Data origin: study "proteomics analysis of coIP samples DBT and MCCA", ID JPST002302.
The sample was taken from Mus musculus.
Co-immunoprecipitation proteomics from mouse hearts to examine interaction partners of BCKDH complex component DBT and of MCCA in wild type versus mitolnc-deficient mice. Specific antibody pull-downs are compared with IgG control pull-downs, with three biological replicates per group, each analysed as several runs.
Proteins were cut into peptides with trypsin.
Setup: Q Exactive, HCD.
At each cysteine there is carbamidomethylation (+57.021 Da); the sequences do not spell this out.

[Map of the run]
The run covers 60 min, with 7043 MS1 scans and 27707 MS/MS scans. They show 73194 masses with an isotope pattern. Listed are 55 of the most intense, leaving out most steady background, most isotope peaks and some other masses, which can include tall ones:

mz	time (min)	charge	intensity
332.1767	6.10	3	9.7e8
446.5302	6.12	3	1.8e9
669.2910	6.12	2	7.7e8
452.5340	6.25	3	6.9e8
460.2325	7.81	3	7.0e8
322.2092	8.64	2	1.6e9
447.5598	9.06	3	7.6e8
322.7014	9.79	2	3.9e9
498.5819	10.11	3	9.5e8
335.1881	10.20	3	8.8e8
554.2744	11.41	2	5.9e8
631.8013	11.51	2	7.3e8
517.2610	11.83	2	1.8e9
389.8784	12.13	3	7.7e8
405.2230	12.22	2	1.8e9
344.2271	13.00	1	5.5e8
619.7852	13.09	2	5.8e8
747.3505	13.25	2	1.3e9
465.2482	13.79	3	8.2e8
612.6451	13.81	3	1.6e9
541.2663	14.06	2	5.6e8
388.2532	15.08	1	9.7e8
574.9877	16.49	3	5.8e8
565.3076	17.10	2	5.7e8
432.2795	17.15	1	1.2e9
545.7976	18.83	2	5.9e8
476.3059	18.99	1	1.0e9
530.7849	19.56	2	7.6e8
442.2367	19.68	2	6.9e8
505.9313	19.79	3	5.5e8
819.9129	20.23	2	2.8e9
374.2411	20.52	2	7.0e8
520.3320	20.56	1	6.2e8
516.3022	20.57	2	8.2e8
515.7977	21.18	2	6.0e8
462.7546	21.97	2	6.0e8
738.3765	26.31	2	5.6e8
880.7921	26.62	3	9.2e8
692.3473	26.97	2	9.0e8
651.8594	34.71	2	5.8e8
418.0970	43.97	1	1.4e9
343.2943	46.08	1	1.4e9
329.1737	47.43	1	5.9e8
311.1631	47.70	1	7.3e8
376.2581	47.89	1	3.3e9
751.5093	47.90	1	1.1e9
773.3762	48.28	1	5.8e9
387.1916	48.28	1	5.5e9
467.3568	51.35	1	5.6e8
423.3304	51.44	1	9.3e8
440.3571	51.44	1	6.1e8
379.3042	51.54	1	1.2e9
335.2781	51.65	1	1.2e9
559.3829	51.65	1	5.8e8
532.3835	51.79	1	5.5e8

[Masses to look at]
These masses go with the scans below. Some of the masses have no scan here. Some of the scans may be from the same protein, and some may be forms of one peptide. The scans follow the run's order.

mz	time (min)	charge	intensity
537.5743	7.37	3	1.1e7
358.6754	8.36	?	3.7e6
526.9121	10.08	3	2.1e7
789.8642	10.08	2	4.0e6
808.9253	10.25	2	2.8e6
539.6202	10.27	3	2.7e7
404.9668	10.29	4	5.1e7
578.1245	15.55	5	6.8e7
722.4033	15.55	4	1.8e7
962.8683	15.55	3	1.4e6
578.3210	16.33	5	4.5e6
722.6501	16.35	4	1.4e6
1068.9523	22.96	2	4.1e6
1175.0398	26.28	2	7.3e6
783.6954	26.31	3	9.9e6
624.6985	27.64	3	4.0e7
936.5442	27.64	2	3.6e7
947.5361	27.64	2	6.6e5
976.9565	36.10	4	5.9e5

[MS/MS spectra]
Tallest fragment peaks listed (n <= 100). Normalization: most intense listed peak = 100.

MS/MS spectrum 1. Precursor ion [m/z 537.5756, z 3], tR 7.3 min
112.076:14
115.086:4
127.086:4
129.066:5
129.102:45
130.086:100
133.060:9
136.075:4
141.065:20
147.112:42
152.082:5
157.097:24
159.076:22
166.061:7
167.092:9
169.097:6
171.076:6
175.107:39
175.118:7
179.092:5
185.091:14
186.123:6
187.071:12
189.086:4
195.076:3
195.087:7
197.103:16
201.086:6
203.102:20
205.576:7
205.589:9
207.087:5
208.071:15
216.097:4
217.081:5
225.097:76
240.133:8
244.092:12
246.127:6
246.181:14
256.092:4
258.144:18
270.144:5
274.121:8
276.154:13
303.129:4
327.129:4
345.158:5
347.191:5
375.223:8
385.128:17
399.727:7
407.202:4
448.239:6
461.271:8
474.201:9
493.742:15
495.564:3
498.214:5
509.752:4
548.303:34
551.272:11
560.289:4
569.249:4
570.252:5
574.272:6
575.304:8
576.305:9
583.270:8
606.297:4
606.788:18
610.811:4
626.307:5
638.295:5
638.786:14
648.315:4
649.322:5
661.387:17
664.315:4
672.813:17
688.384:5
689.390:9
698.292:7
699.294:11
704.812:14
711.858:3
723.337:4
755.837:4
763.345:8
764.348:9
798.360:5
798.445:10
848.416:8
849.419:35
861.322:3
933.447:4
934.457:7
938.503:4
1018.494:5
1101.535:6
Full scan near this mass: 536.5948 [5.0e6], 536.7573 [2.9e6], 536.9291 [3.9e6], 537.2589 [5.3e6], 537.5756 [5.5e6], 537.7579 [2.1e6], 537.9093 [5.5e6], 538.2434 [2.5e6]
Match: TTDQM[Oxidation]GM[Dioxidation]HISSQVK, highly likely, 90%
Assigned peaks: y1-H2O+ 129.102 | y1-NH3+ 130.086 | y1+ 147.112 | a2+ 175.107 | b2-H2O+ 185.091 | b2+ 203.102 | y2+ 246.181 | SSQ internal 303.129 | y7++ 399.727 | y4+ 461.271 | y9++ 509.752 | y5+ 548.303 | y10-CH4SO++ 551.272 | y10++ 583.270 | y11-H2O++ 638.295 | y11-NH3++ 638.786 | y6+ 661.387 | y12-CH4SO++ 672.813 | y12++ 704.812 | y7+ 798.445 | y9+ 1018.494 | y10-CH4SO+ 1101.535

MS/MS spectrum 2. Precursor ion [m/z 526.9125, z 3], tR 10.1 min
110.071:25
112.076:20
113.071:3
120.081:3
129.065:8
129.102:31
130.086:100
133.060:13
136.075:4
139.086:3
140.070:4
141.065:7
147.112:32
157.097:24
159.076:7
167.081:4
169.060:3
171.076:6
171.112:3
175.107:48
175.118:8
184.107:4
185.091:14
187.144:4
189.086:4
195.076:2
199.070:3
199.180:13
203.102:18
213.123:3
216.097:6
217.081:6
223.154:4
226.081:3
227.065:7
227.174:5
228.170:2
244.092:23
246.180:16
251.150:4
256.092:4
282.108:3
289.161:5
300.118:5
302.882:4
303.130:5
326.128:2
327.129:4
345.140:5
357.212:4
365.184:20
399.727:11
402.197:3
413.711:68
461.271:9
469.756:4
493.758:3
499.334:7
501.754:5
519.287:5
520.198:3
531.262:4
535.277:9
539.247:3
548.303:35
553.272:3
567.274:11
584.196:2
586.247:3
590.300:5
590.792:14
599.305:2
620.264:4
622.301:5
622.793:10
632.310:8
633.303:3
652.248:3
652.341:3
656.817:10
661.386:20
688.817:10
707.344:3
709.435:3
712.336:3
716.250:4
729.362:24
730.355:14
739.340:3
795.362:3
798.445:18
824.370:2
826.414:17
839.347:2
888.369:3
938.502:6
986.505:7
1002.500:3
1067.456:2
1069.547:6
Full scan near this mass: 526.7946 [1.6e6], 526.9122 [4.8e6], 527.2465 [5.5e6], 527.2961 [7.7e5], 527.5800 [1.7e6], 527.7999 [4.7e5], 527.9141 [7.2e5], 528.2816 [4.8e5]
Relative to scan 1, the neutral mass is about 31.99 Da lighter. Recurring here: that scan's b2+, y1+, y2+, y4+, y5+, y6+, y7+ and y7++. Moved by the same mass, divided by the ion's charge: scan 1's y9+ to 986.505, y9++ to 493.758, y10++ to 567.274, y12++ to 688.817.
Match: TTDQM[Oxidation]GMHISSQVK, more likely than not, 70%; else TTDQMGM[Oxidation]HISSQVK, less likely, 25%
The fragments leave the site open.
Assigned peaks for the first candidate: Imm-H 110.071 | y1-H2O+ 129.102 | y1-NH3+ 130.086 | y1+ 147.112 | a2+ 175.107 | b2-H2O+ 185.091 | TD-CO internal 189.086 | TD-H2O internal 199.070 | b2+ 203.102 | SQ internal 216.097 | TD internal 217.081 | HI-CO internal 223.154 | y2-H2O+ 228.170 | DQ internal 244.092 | y2+ 246.180 | HI internal 251.150 | b3-H2O+ 300.118 | SSQ internal 303.130 | GMH internal 326.128 | TDQ-H2O internal 327.129 | TDQ internal 345.140 | y3-NH3+ 357.212 | y7++ 399.727 | SSQV internal 402.197 | y4+ 461.271 | y9++ 493.758 | y10-CH4SO++ 535.277 | y5+ 548.303 | y10++ 567.274 | b6-CH4SO+ 586.247 | y11-H2O++ 622.301 | y11-NH3++ 622.793 | y12-CH4SO++ 656.817 | y6+ 661.386 | y12++ 688.817 | y13-CH4SO++ 707.344 | y13++ 739.340 | y7+ 798.445 | y9+ 986.505 | y10-CH4SO+ 1069.547

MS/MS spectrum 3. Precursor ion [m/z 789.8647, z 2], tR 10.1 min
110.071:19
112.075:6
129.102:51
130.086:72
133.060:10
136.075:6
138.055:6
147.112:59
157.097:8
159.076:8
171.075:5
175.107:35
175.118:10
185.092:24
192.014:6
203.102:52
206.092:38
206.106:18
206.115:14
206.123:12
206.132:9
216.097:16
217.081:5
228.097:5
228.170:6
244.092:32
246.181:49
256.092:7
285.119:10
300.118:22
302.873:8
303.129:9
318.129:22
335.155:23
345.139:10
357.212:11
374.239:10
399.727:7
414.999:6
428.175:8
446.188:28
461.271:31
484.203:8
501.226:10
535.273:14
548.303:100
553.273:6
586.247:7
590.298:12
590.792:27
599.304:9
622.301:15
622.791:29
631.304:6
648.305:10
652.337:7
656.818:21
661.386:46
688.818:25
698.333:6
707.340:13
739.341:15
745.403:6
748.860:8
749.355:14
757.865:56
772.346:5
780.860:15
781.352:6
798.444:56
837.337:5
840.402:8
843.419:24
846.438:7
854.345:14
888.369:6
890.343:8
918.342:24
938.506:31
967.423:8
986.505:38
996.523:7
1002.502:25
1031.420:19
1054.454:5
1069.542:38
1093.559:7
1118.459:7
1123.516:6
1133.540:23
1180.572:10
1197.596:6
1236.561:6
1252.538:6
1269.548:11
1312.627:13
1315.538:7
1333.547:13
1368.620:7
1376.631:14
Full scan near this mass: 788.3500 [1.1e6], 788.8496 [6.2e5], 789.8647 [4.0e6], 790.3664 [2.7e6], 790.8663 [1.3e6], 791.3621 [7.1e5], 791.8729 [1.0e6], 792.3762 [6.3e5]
Compared with scan 1, this peptide measures about 31.99 Da lighter. Shared peaks include scan 1's b2+, y1+, y2+, y4+, y5+, y6+, y7+ and y7++. Moved by the same mass, divided by the ion's charge: scan 1's y9+ to 986.505, y12++ to 688.818.
Match: TTDQM[Oxidation]GMHISSQVK, highly likely, 90%; else TTDQMGM[Oxidation]HISSQVK, less likely, 10%
The fragments leave the site open.
Assigned peaks for the first candidate: Imm-H 110.071 | y1-H2O+ 129.102 | y1-NH3+ 130.086 | y1+ 147.112 | a2+ 175.107 | b2-H2O+ 185.092 | b2+ 203.102 | SQ internal 216.097 | TD internal 217.081 | y2-H2O+ 228.170 | DQ internal 244.092 | y2+ 246.181 | SSQ-H2O internal 285.119 | b3-H2O+ 300.118 | SSQ internal 303.129 | b3+ 318.129 | TDQ internal 345.139 | y3-NH3+ 357.212 | y3+ 374.239 | y7++ 399.727 | b4-H2O+ 428.175 | b4+ 446.188 | y4+ 461.271 | y5+ 548.303 | b6-CH4SO+ 586.247 | y11-CH4SO++ 599.304 | y11-H2O++ 622.301 | y11-NH3++ 622.791 | y11++ 631.304 | y12-CH4SO++ 656.818 | y6+ 661.386 | y12++ 688.818 | y13-CH4SO++ 707.340 | y13++ 739.341 | precursor-CH4SO++ 757.865 | precursor-H2O++ 780.860 | precursor-NH3++ 781.352 | y7+ 798.444 | b8-CH4SO+ 854.345 | a8+ 890.343 | b8+ 918.342 | b9-CH4SO+ 967.423 | y9+ 986.505 | b9+ 1031.420 | b10-CH4SO+ 1054.454 | y10-CH4SO+ 1069.542 | b10+ 1118.459 | y10+ 1133.540 | y11-CH4SO+ 1197.596 | b12-CH4SO+ 1269.548 | y12-CH4SO+ 1312.627 | b12-H2O+ 1315.538 | b12+ 1333.547 | b13-CH4SO+ 1368.620 | y12+ 1376.631

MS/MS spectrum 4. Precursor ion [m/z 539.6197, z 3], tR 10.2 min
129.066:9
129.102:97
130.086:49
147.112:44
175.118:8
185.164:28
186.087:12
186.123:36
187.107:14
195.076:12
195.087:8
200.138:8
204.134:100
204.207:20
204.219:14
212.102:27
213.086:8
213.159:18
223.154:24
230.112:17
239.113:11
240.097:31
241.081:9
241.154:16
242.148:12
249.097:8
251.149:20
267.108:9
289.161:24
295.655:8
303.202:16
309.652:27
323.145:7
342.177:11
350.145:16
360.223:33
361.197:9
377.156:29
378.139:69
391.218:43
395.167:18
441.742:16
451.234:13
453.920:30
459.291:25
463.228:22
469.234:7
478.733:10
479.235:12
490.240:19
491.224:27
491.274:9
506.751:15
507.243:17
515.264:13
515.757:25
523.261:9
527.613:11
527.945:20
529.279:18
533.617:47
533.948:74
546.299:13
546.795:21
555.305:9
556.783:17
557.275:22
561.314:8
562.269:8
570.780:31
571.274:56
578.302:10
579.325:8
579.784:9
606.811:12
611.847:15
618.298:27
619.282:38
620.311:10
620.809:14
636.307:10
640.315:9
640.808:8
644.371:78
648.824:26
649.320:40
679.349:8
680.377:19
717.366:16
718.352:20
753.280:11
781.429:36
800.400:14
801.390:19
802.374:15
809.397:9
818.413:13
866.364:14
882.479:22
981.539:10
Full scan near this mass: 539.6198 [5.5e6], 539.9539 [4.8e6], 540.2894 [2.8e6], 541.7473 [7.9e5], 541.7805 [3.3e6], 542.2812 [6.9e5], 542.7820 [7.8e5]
Match: QEHIQVTHGQVGVGK, almost certain, 99%
Assigned peaks: y1-H2O+ 129.102 | y1-NH3+ 130.086 | y1+ 147.112 | GQ internal 186.087 | y2-H2O+ 186.123 | y2-NH3+ 187.107 | HG internal 195.087 | y2+ 204.134 | HI-CO internal 223.154 | a2+ 230.112 | TH internal 239.113 | b2-H2O+ 240.097 | b2-NH3+ 241.081 | IQ internal 242.148 | EH-H2O internal 249.097 | HI internal 251.149 | EH internal 267.108 | y3+ 303.202 | b5-H2O++ 309.652 | HGQ internal 323.145 | GQVG internal 342.177 | y4+ 360.223 | b3-H2O+ 377.156 | b3-NH3+ 378.139 | y8++ 391.218 | b3+ 395.167 | y9++ 441.742 | y13+++ 453.920 | y5+ 459.291 | b8-NH3++ 478.733 | b4-H2O+ 490.240 | b4-NH3+ 491.224 | y10++ 491.274 | b9-H2O++ 506.751 | b9-NH3++ 507.243 | b9++ 515.757 | precursor-H2O+++ 533.617 | precursor-NH3+++ 533.948 | y11-H2O++ 546.299 | y11-NH3++ 546.795 | y11++ 555.305 | b10-H2O++ 570.780 | b10-NH3++ 571.274 | b10++ 579.784 | y12++ 611.847 | b5-H2O+ 618.298 | b5-NH3+ 619.282 | b11-H2O++ 620.311 | b11-NH3++ 620.809 | b5+ 636.307 | y7+ 644.371 | b12-H2O++ 648.824 | b12-NH3++ 649.320 | y13++ 680.377 | b6-H2O+ 717.366 | b6-NH3+ 718.352 | y8+ 781.429 | b7-H2O+ 818.413 | y9+ 882.479 | y10+ 981.539

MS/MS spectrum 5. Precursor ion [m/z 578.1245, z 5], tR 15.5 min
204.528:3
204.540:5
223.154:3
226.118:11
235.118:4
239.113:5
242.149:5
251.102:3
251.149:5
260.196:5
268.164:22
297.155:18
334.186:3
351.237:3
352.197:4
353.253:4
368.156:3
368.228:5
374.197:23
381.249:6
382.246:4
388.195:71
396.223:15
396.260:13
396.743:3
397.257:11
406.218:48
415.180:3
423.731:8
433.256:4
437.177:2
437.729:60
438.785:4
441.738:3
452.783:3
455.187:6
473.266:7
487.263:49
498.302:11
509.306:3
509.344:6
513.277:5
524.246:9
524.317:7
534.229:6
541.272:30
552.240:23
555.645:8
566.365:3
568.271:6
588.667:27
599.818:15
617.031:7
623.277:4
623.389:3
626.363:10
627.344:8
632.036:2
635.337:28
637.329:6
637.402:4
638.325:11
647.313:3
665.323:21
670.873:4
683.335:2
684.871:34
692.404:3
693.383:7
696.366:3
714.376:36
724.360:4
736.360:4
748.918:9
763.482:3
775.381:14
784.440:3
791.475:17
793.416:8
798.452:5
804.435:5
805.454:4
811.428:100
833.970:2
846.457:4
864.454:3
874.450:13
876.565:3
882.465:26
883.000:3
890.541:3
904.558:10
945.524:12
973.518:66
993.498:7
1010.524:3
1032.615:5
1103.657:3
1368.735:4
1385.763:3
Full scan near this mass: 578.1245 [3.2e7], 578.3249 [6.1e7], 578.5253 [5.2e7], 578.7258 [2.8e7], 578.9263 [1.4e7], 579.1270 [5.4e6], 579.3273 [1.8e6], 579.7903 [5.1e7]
Match: RPASEPHVVPQAVKPAVIQAPSETHIK, almost certain, 99%
Assigned peaks: HI-CO internal 223.154 | PQ internal 226.118 | PH internal 235.118 | TH internal 239.113 | IQ internal 242.149 | HI internal 251.149 | y2+ 260.196 | PAV internal 268.164 | PQA internal 297.155 | PHV internal 334.186 | THI internal 352.197 | ETH internal 368.156 | PAVI internal 381.249 | b7++ 388.195 | VPQA internal 396.223 | AVKP internal 396.260 | y3+ 397.257 | y7++ 406.218 | PSET internal 415.180 | PHVV internal 433.256 | b8++ 437.729 | y8++ 441.738 | SETH internal 455.187 | b9++ 487.263 | y4+ 498.302 | PAVIQ internal 509.306 | a5+ 513.277 | b5-NH3+ 524.246 | PQAVK internal 524.317 | b5+ 541.272 | PSETH internal 552.240 | b16+++ 555.645 | b17+++ 588.667 | b11++ 599.818 | b18+++ 626.363 | y5+ 627.344 | b12++ 635.337 | b6+ 638.325 | PSETHI internal 665.323 | b13++ 684.871 | y6-H2O+ 696.366 | y6+ 714.376 | b14++ 748.918 | b7+ 775.381 | y7-H2O+ 793.416 | y7+ 811.428 | a8+ 846.457 | y8-H2O+ 864.454 | b8+ 874.450 | y8+ 882.465 | a9+ 945.524 | b9+ 973.518 | y9-NH3+ 993.498 | y9+ 1010.524 | b13+ 1368.735

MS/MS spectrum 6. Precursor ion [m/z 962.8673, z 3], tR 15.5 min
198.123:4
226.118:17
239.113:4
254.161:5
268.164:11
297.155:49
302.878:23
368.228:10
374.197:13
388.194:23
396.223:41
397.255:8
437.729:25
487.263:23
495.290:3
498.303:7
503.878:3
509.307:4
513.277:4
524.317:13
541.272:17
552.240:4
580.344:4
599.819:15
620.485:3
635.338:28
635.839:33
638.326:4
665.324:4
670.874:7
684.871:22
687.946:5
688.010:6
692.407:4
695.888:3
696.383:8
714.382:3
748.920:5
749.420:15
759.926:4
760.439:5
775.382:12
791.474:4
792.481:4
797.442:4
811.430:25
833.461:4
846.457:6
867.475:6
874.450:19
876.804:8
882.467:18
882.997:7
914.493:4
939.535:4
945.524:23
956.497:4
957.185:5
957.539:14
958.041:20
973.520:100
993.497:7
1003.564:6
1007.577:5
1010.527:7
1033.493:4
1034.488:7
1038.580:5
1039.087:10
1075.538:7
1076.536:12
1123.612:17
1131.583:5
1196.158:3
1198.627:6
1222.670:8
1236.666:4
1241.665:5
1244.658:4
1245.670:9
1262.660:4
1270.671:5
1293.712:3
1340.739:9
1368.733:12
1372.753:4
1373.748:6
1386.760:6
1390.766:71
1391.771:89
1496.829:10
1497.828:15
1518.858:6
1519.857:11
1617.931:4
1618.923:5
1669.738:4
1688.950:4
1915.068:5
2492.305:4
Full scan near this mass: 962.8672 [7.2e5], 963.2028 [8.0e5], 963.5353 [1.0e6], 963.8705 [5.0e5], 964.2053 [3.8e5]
The same neutral mass as scan 5, in a different charge state and at about the same time. Shared peaks include scan 5's b13++, b14++, y3+, y4+, y6+, y7+, y8+ and y9+.
Match: RPASEPHVVPQAVKPAVIQAPSETHIK, almost certain, 99%
Assigned peaks: PQ-CO internal 198.123 | PQ internal 226.118 | TH internal 239.113 | b2+ 254.161 | PAV internal 268.164 | PQA internal 297.155 | b7++ 388.194 | VPQA internal 396.223 | y3+ 397.255 | b8++ 437.729 | b9++ 487.263 | y4+ 498.303 | PAVIQ internal 509.307 | a5+ 513.277 | PQAVK internal 524.317 | b5+ 541.272 | PSETH internal 552.240 | PAVIQA internal 580.344 | b11++ 599.819 | b12++ 635.338 | b12++ 13C 635.839 | b6+ 638.326 | PSETHI internal 665.324 | b13++ 684.871 | y13++ 695.888 | y6+ 714.382 | b14++ 748.920 | y14++ 759.926 | b7+ 775.382 | b15++ 797.442 | y7+ 811.430 | a8+ 846.457 | b8+ 874.450 | y8+ 882.467 | a9+ 945.524 | b9-NH3+ 956.497 | precursor-NH3+++ 957.185 | y18++ 957.539 | y18++ 13C 958.041 | b9+ 973.520 | y9-NH3+ 993.497 | y9+ 1010.527 | b20++ 1038.580 | b20++ 13C 1039.087 | y10+ 1123.612 | b11+ 1198.627 | y11+ 1222.670 | b24-H2O++ 1236.666 | b24++ 1245.670 | y12+ 1293.712 | a13+ 1340.739 | b13+ 1368.733 | y13-H2O+ 1372.753 | y13-NH3+ 1373.748 | y13+ 1390.766 | y13+ 13C 1391.771 | b14+ 1496.829 | b14+ 13C 1497.828 | y14+ 1518.858 | y15+ 1617.931 | y15+ 13C 1618.923 | y16+ 1688.950

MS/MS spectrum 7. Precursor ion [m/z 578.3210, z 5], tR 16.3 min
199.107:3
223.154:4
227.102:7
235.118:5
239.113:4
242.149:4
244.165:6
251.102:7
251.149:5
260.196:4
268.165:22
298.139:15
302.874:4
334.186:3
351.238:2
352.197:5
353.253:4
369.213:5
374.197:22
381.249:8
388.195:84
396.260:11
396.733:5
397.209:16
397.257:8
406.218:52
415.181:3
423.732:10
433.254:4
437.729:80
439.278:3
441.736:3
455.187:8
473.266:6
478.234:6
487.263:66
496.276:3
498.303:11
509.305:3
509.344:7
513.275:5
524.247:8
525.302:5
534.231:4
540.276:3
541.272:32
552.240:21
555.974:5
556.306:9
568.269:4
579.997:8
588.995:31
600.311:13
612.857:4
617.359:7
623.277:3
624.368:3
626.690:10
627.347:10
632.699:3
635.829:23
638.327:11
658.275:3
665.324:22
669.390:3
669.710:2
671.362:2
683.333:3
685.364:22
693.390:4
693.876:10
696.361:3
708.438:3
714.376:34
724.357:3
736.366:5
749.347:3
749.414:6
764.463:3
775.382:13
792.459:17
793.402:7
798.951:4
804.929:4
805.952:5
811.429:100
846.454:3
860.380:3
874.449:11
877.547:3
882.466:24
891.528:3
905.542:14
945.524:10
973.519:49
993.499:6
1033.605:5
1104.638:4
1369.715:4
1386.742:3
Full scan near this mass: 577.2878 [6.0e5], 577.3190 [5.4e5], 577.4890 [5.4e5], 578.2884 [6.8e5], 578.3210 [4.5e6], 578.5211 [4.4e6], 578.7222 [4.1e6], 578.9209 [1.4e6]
Relative to scan 5, the neutral mass is about 0.98 Da heavier. The peaks in common include that scan's y3+, y4+, y5+, y6+, y7+, y7++, y8+ and y8++. Shifted by that mass, divided by the ion's charge: that scan's b11++ to 600.311, b12++ to 635.829, b13+ to 1369.715, b13++ to 685.364, b14++ to 749.414.
Match: RPASEPHVVPQ[Deamidated]AVKPAVIQAPSETHIK, highly likely, 95%
Assigned peaks: EP-CO internal 199.107 | HI-CO internal 223.154 | EP internal 227.102 | PH internal 235.118 | TH internal 239.113 | IQ internal 242.149 | HI internal 251.149 | y2+ 260.196 | PAV internal 268.165 | PQ[Deamidated]A internal 298.139 | PHV internal 334.186 | THI internal 352.197 | PAVI internal 381.249 | b7++ 388.195 | AVKP internal 396.260 | y7-H2O++ 397.209 | y3+ 397.257 | y7++ 406.218 | PSET internal 415.181 | PHVV internal 433.254 | b8++ 437.729 | y8++ 441.736 | SETH internal 455.187 | b9++ 487.263 | y4+ 498.303 | PAVIQ internal 509.305 | a5+ 513.275 | b5-NH3+ 524.247 | PQ[Deamidated]AVK internal 525.302 | b5+ 541.272 | PSETH internal 552.240 | b16+++ 555.974 | b16+++ 13C 556.306 | b17+++ 588.995 | b11++ 600.311 | b18+++ 626.690 | y5+ 627.347 | b12++ 635.829 | b6+ 638.327 | PSETHI internal 665.324 | b13++ 685.364 | y6-H2O+ 696.361 | y6+ 714.376 | b14++ 749.414 | b7+ 775.382 | y7+ 811.429 | a8+ 846.454 | b8+ 874.449 | y8+ 882.466 | a9+ 945.524 | b9+ 973.519 | y9-NH3+ 993.499 | b13+ 1369.715

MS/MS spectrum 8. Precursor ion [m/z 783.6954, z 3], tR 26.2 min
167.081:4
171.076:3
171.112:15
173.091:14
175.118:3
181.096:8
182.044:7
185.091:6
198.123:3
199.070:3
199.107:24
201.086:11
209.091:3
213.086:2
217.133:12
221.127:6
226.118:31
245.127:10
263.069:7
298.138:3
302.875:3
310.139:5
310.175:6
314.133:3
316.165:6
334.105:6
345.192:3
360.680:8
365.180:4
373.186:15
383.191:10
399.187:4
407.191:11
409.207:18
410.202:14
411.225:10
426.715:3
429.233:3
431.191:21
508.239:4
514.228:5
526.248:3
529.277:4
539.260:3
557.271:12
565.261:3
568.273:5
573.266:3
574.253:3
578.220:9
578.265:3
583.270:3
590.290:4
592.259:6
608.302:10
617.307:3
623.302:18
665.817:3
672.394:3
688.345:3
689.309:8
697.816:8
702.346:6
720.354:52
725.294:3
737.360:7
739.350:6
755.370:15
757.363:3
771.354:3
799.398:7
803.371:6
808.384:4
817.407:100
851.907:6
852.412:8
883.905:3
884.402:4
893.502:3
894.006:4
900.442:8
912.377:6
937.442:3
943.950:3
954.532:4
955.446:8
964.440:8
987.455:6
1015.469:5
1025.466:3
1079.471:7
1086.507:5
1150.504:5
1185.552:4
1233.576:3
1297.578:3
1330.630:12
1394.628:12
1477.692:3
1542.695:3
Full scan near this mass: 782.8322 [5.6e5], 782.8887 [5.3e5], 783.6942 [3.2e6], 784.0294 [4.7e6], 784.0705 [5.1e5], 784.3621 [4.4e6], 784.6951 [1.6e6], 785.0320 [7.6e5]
Match: AEPTPSPQFPFADM[Oxidation]PPPDTYK, almost certain, 99%
Assigned peaks: PS-H2O internal 167.081 | PT-CO internal 171.112 | a2+ 173.091 | PT-H2O internal 181.096 | PS internal 185.091 | PQ-CO internal 198.123 | PT internal 199.107 | b2+ 201.086 | PD internal 213.086 | FP-CO internal 217.133 | PQ internal 226.118 | FP internal 245.127 | DM[Oxidation] internal 263.069 | b3+ 298.138 | PPD internal 310.139 | y2+ 310.175 | PDT internal 314.133 | PFA internal 316.165 | ADM[Oxidation] internal 334.105 | y6++ 360.680 | PQF internal 373.186 | PTPS internal 383.191 | b4+ 399.187 | PPPD internal 407.191 | y7++ 409.207 | PSPQ internal 410.202 | y3+ 411.225 | PFAD internal 431.191 | y4-H2O+ 508.239 | y4+ 526.248 | PSPQF internal 557.271 | b6-H2O+ 565.261 | PPDTY internal 574.253 | b6+ 583.270 | PTPSPQ internal 608.302 | PQFPF internal 617.307 | y5+ 623.302 | y12-CH4SO++ 665.817 | PQFPFA internal 688.345 | y12-NH3++ 689.309 | y12++ 697.816 | y6-H2O+ 702.346 | y6+ 720.354 | y13-CH4SO++ 739.350 | y13++ 771.354 | y7-H2O+ 799.398 | b8+ 808.384 | y7+ 817.407 | y15-CH4SO++ 851.907 | y15-CH4SO++ 13C 852.412 | y15++ 883.905 | y15++ 13C 884.402 | y8-CH4SO+ 900.442 | b9-H2O+ 937.442 | b9+ 955.446 | y8+ 964.440 | y9-CH4SO+ 1015.469 | y9+ 1079.471 | y10-CH4SO+ 1086.507 | y10+ 1150.504 | y11-CH4SO+ 1233.576 | y11+ 1297.578 | y12-CH4SO+ 1330.630 | y12+ 1394.628 | y13-CH4SO+ 1477.692

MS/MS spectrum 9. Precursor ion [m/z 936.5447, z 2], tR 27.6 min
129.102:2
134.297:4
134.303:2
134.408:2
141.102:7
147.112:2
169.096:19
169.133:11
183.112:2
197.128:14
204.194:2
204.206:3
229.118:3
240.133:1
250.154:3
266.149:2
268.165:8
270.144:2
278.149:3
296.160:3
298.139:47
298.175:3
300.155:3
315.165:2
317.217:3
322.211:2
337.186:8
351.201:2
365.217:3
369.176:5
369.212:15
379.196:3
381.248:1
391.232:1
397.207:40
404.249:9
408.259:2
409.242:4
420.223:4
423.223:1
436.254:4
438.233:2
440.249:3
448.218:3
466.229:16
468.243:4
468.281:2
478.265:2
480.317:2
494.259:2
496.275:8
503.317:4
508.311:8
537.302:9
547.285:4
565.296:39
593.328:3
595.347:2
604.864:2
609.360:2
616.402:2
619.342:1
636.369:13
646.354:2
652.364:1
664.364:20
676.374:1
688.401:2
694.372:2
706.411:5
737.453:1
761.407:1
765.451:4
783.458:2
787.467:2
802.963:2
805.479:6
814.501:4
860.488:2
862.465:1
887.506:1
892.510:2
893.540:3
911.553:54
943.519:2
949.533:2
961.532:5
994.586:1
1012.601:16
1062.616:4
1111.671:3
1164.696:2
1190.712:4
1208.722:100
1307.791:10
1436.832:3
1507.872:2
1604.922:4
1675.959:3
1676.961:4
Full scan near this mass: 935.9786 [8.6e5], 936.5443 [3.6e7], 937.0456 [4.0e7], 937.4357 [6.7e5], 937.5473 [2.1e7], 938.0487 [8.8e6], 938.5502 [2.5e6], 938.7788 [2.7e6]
Match: VPAPAEVPVTPPTLVSGLK, almost certain, 99%
Assigned peaks: y1-H2O+ 129.102 | PA-CO internal 141.102 | y1+ 147.112 | PA internal 169.096 | a2+ 169.133 | b2+ 197.128 | EV internal 229.118 | APA internal 240.133 | b3-H2O+ 250.154 | PAP internal 266.149 | b3+ 268.165 | TPP-H2O internal 278.149 | TPP internal 296.160 | PAE internal 298.139 | PVT internal 298.175 | AEV internal 300.155 | y3+ 317.217 | PAPA internal 337.186 | b4+ 365.217 | APAE internal 369.176 | PAEV internal 397.207 | y4+ 404.249 | a5+ 408.259 | PPTL internal 409.242 | b5+ 436.254 | PAPAE internal 466.229 | PAEVP internal 494.259 | y5+ 503.317 | PPTLV internal 508.311 | a6+ 537.302 | b6-H2O+ 547.285 | b6+ 565.296 | PAEVPV internal 593.328 | PPTLVS internal 595.347 | y12++ 604.864 | y6+ 616.402 | a7+ 636.369 | b7-H2O+ 646.354 | b7+ 664.364 | y16++ 802.963 | y8+ 814.501 | b9+ 860.488 | y9-H2O+ 893.540 | y9+ 911.553 | b10-H2O+ 943.519 | b10+ 961.532 | y10-H2O+ 994.586 | y10+ 1012.601 | y11+ 1111.671 | y12-H2O+ 1190.712 | y12+ 1208.722 | y13+ 1307.791 | y14+ 1436.832 | y15+ 1507.872 | y16+ 1604.922 | y17+ 1675.959 | y17+ 13C 1676.961

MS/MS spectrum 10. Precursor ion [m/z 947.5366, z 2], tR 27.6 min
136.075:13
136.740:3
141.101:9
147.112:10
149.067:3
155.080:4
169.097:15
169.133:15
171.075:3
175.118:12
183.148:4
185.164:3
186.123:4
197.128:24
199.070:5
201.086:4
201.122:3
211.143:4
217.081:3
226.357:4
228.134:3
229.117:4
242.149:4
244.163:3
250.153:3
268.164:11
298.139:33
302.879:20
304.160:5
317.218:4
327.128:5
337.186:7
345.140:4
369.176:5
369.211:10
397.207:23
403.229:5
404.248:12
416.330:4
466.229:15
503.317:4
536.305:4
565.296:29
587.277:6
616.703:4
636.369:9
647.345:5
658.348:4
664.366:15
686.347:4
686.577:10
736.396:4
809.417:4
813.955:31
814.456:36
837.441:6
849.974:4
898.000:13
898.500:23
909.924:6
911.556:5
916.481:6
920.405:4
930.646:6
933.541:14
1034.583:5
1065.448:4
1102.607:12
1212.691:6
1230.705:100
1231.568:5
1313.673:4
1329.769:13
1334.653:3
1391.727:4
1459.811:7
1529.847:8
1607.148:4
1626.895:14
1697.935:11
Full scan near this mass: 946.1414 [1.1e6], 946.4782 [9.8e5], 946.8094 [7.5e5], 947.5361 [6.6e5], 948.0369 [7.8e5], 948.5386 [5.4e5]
Match: unknown

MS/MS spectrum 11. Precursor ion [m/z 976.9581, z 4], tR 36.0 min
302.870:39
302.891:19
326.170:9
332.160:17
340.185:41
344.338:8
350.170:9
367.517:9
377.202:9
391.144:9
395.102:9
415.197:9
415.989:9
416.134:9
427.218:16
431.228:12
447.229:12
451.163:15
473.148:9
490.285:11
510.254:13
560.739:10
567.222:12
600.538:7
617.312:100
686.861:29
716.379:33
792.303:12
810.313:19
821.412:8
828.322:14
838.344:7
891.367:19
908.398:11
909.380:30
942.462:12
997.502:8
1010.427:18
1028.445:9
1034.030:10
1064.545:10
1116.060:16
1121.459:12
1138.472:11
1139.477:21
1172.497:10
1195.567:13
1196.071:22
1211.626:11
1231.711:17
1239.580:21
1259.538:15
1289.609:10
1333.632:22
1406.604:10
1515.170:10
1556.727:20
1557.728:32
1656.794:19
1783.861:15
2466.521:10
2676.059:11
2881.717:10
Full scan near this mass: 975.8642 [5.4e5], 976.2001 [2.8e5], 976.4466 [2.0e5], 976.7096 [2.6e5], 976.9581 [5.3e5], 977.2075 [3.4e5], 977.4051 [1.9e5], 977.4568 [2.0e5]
Match: FTCSAVNEAGTVSTSCYLAVQVSEEFDKETTLTEK as its M+3 isotope, highly likely, 90%
Assigned peaks: y3+ 377.202 | b3-H2O+ 391.144 | y4+ 490.285 | b5+ 567.222 | y7+ 821.412 | b8-H2O+ 891.367 | b8+ 909.380 | y18++ 1034.030 | y9+ 1064.545 | b11-NH3+ 1121.459 | b11+ 1138.472 | b11+ 13C 1139.477 | y20++ 1195.567 | y20++ 13C 1196.071 | y10+ 1211.626 | y22++ 1289.609 | y13+ 1556.727 | y13+ 13C 1557.728 | y15+ 1783.861

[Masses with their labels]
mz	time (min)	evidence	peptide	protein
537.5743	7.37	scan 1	TTDQM[Oxidation]GM[Dioxidation]HISSQVK	Ttn
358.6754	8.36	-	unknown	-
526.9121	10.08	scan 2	TTDQM[Oxidation]GMHISSQVK (site uncertain)	Ttn
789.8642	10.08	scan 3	TTDQM[Oxidation]GMHISSQVK (site uncertain)	Ttn
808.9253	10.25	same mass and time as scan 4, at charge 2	QEHIQVTHGQVGVGK	Ttn
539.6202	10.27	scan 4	QEHIQVTHGQVGVGK	Ttn
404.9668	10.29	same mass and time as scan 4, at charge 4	QEHIQVTHGQVGVGK	Ttn
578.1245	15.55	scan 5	RPASEPHVVPQAVKPAVIQAPSETHIK	Ttn
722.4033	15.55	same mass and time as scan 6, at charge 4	RPASEPHVVPQAVKPAVIQAPSETHIK	Ttn
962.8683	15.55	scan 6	RPASEPHVVPQAVKPAVIQAPSETHIK	Ttn
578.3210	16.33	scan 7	RPASEPHVVPQ[Deamidated]AVKPAVIQAPSETHIK	Ttn
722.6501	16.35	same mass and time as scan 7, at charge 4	RPASEPHVVPQ[Deamidated]AVKPAVIQAPSETHIK	Ttn
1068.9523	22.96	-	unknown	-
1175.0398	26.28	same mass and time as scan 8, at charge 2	AEPTPSPQFPFADM[Oxidation]PPPDTYK	Ttn
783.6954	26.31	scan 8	AEPTPSPQFPFADM[Oxidation]PPPDTYK	Ttn
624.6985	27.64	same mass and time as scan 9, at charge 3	VPAPAEVPVTPPTLVSGLK	Ttn
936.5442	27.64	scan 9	VPAPAEVPVTPPTLVSGLK	Ttn
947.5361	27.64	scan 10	unknown	-
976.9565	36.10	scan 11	FTCSAVNEAGTVSTSCYLAVQVSEEFDKETTLTEK as its M+3 isotope	Ttn

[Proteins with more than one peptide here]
- Scans 1, 2, 3, 4, 5, 6, 7, 8, 9 and 11: 6 peptides of Titin (Ttn, A2ASS6). These scans cover residues 684-698, 753-793, 874-894, 935-953 and 1016-1050 of its 35213 residues.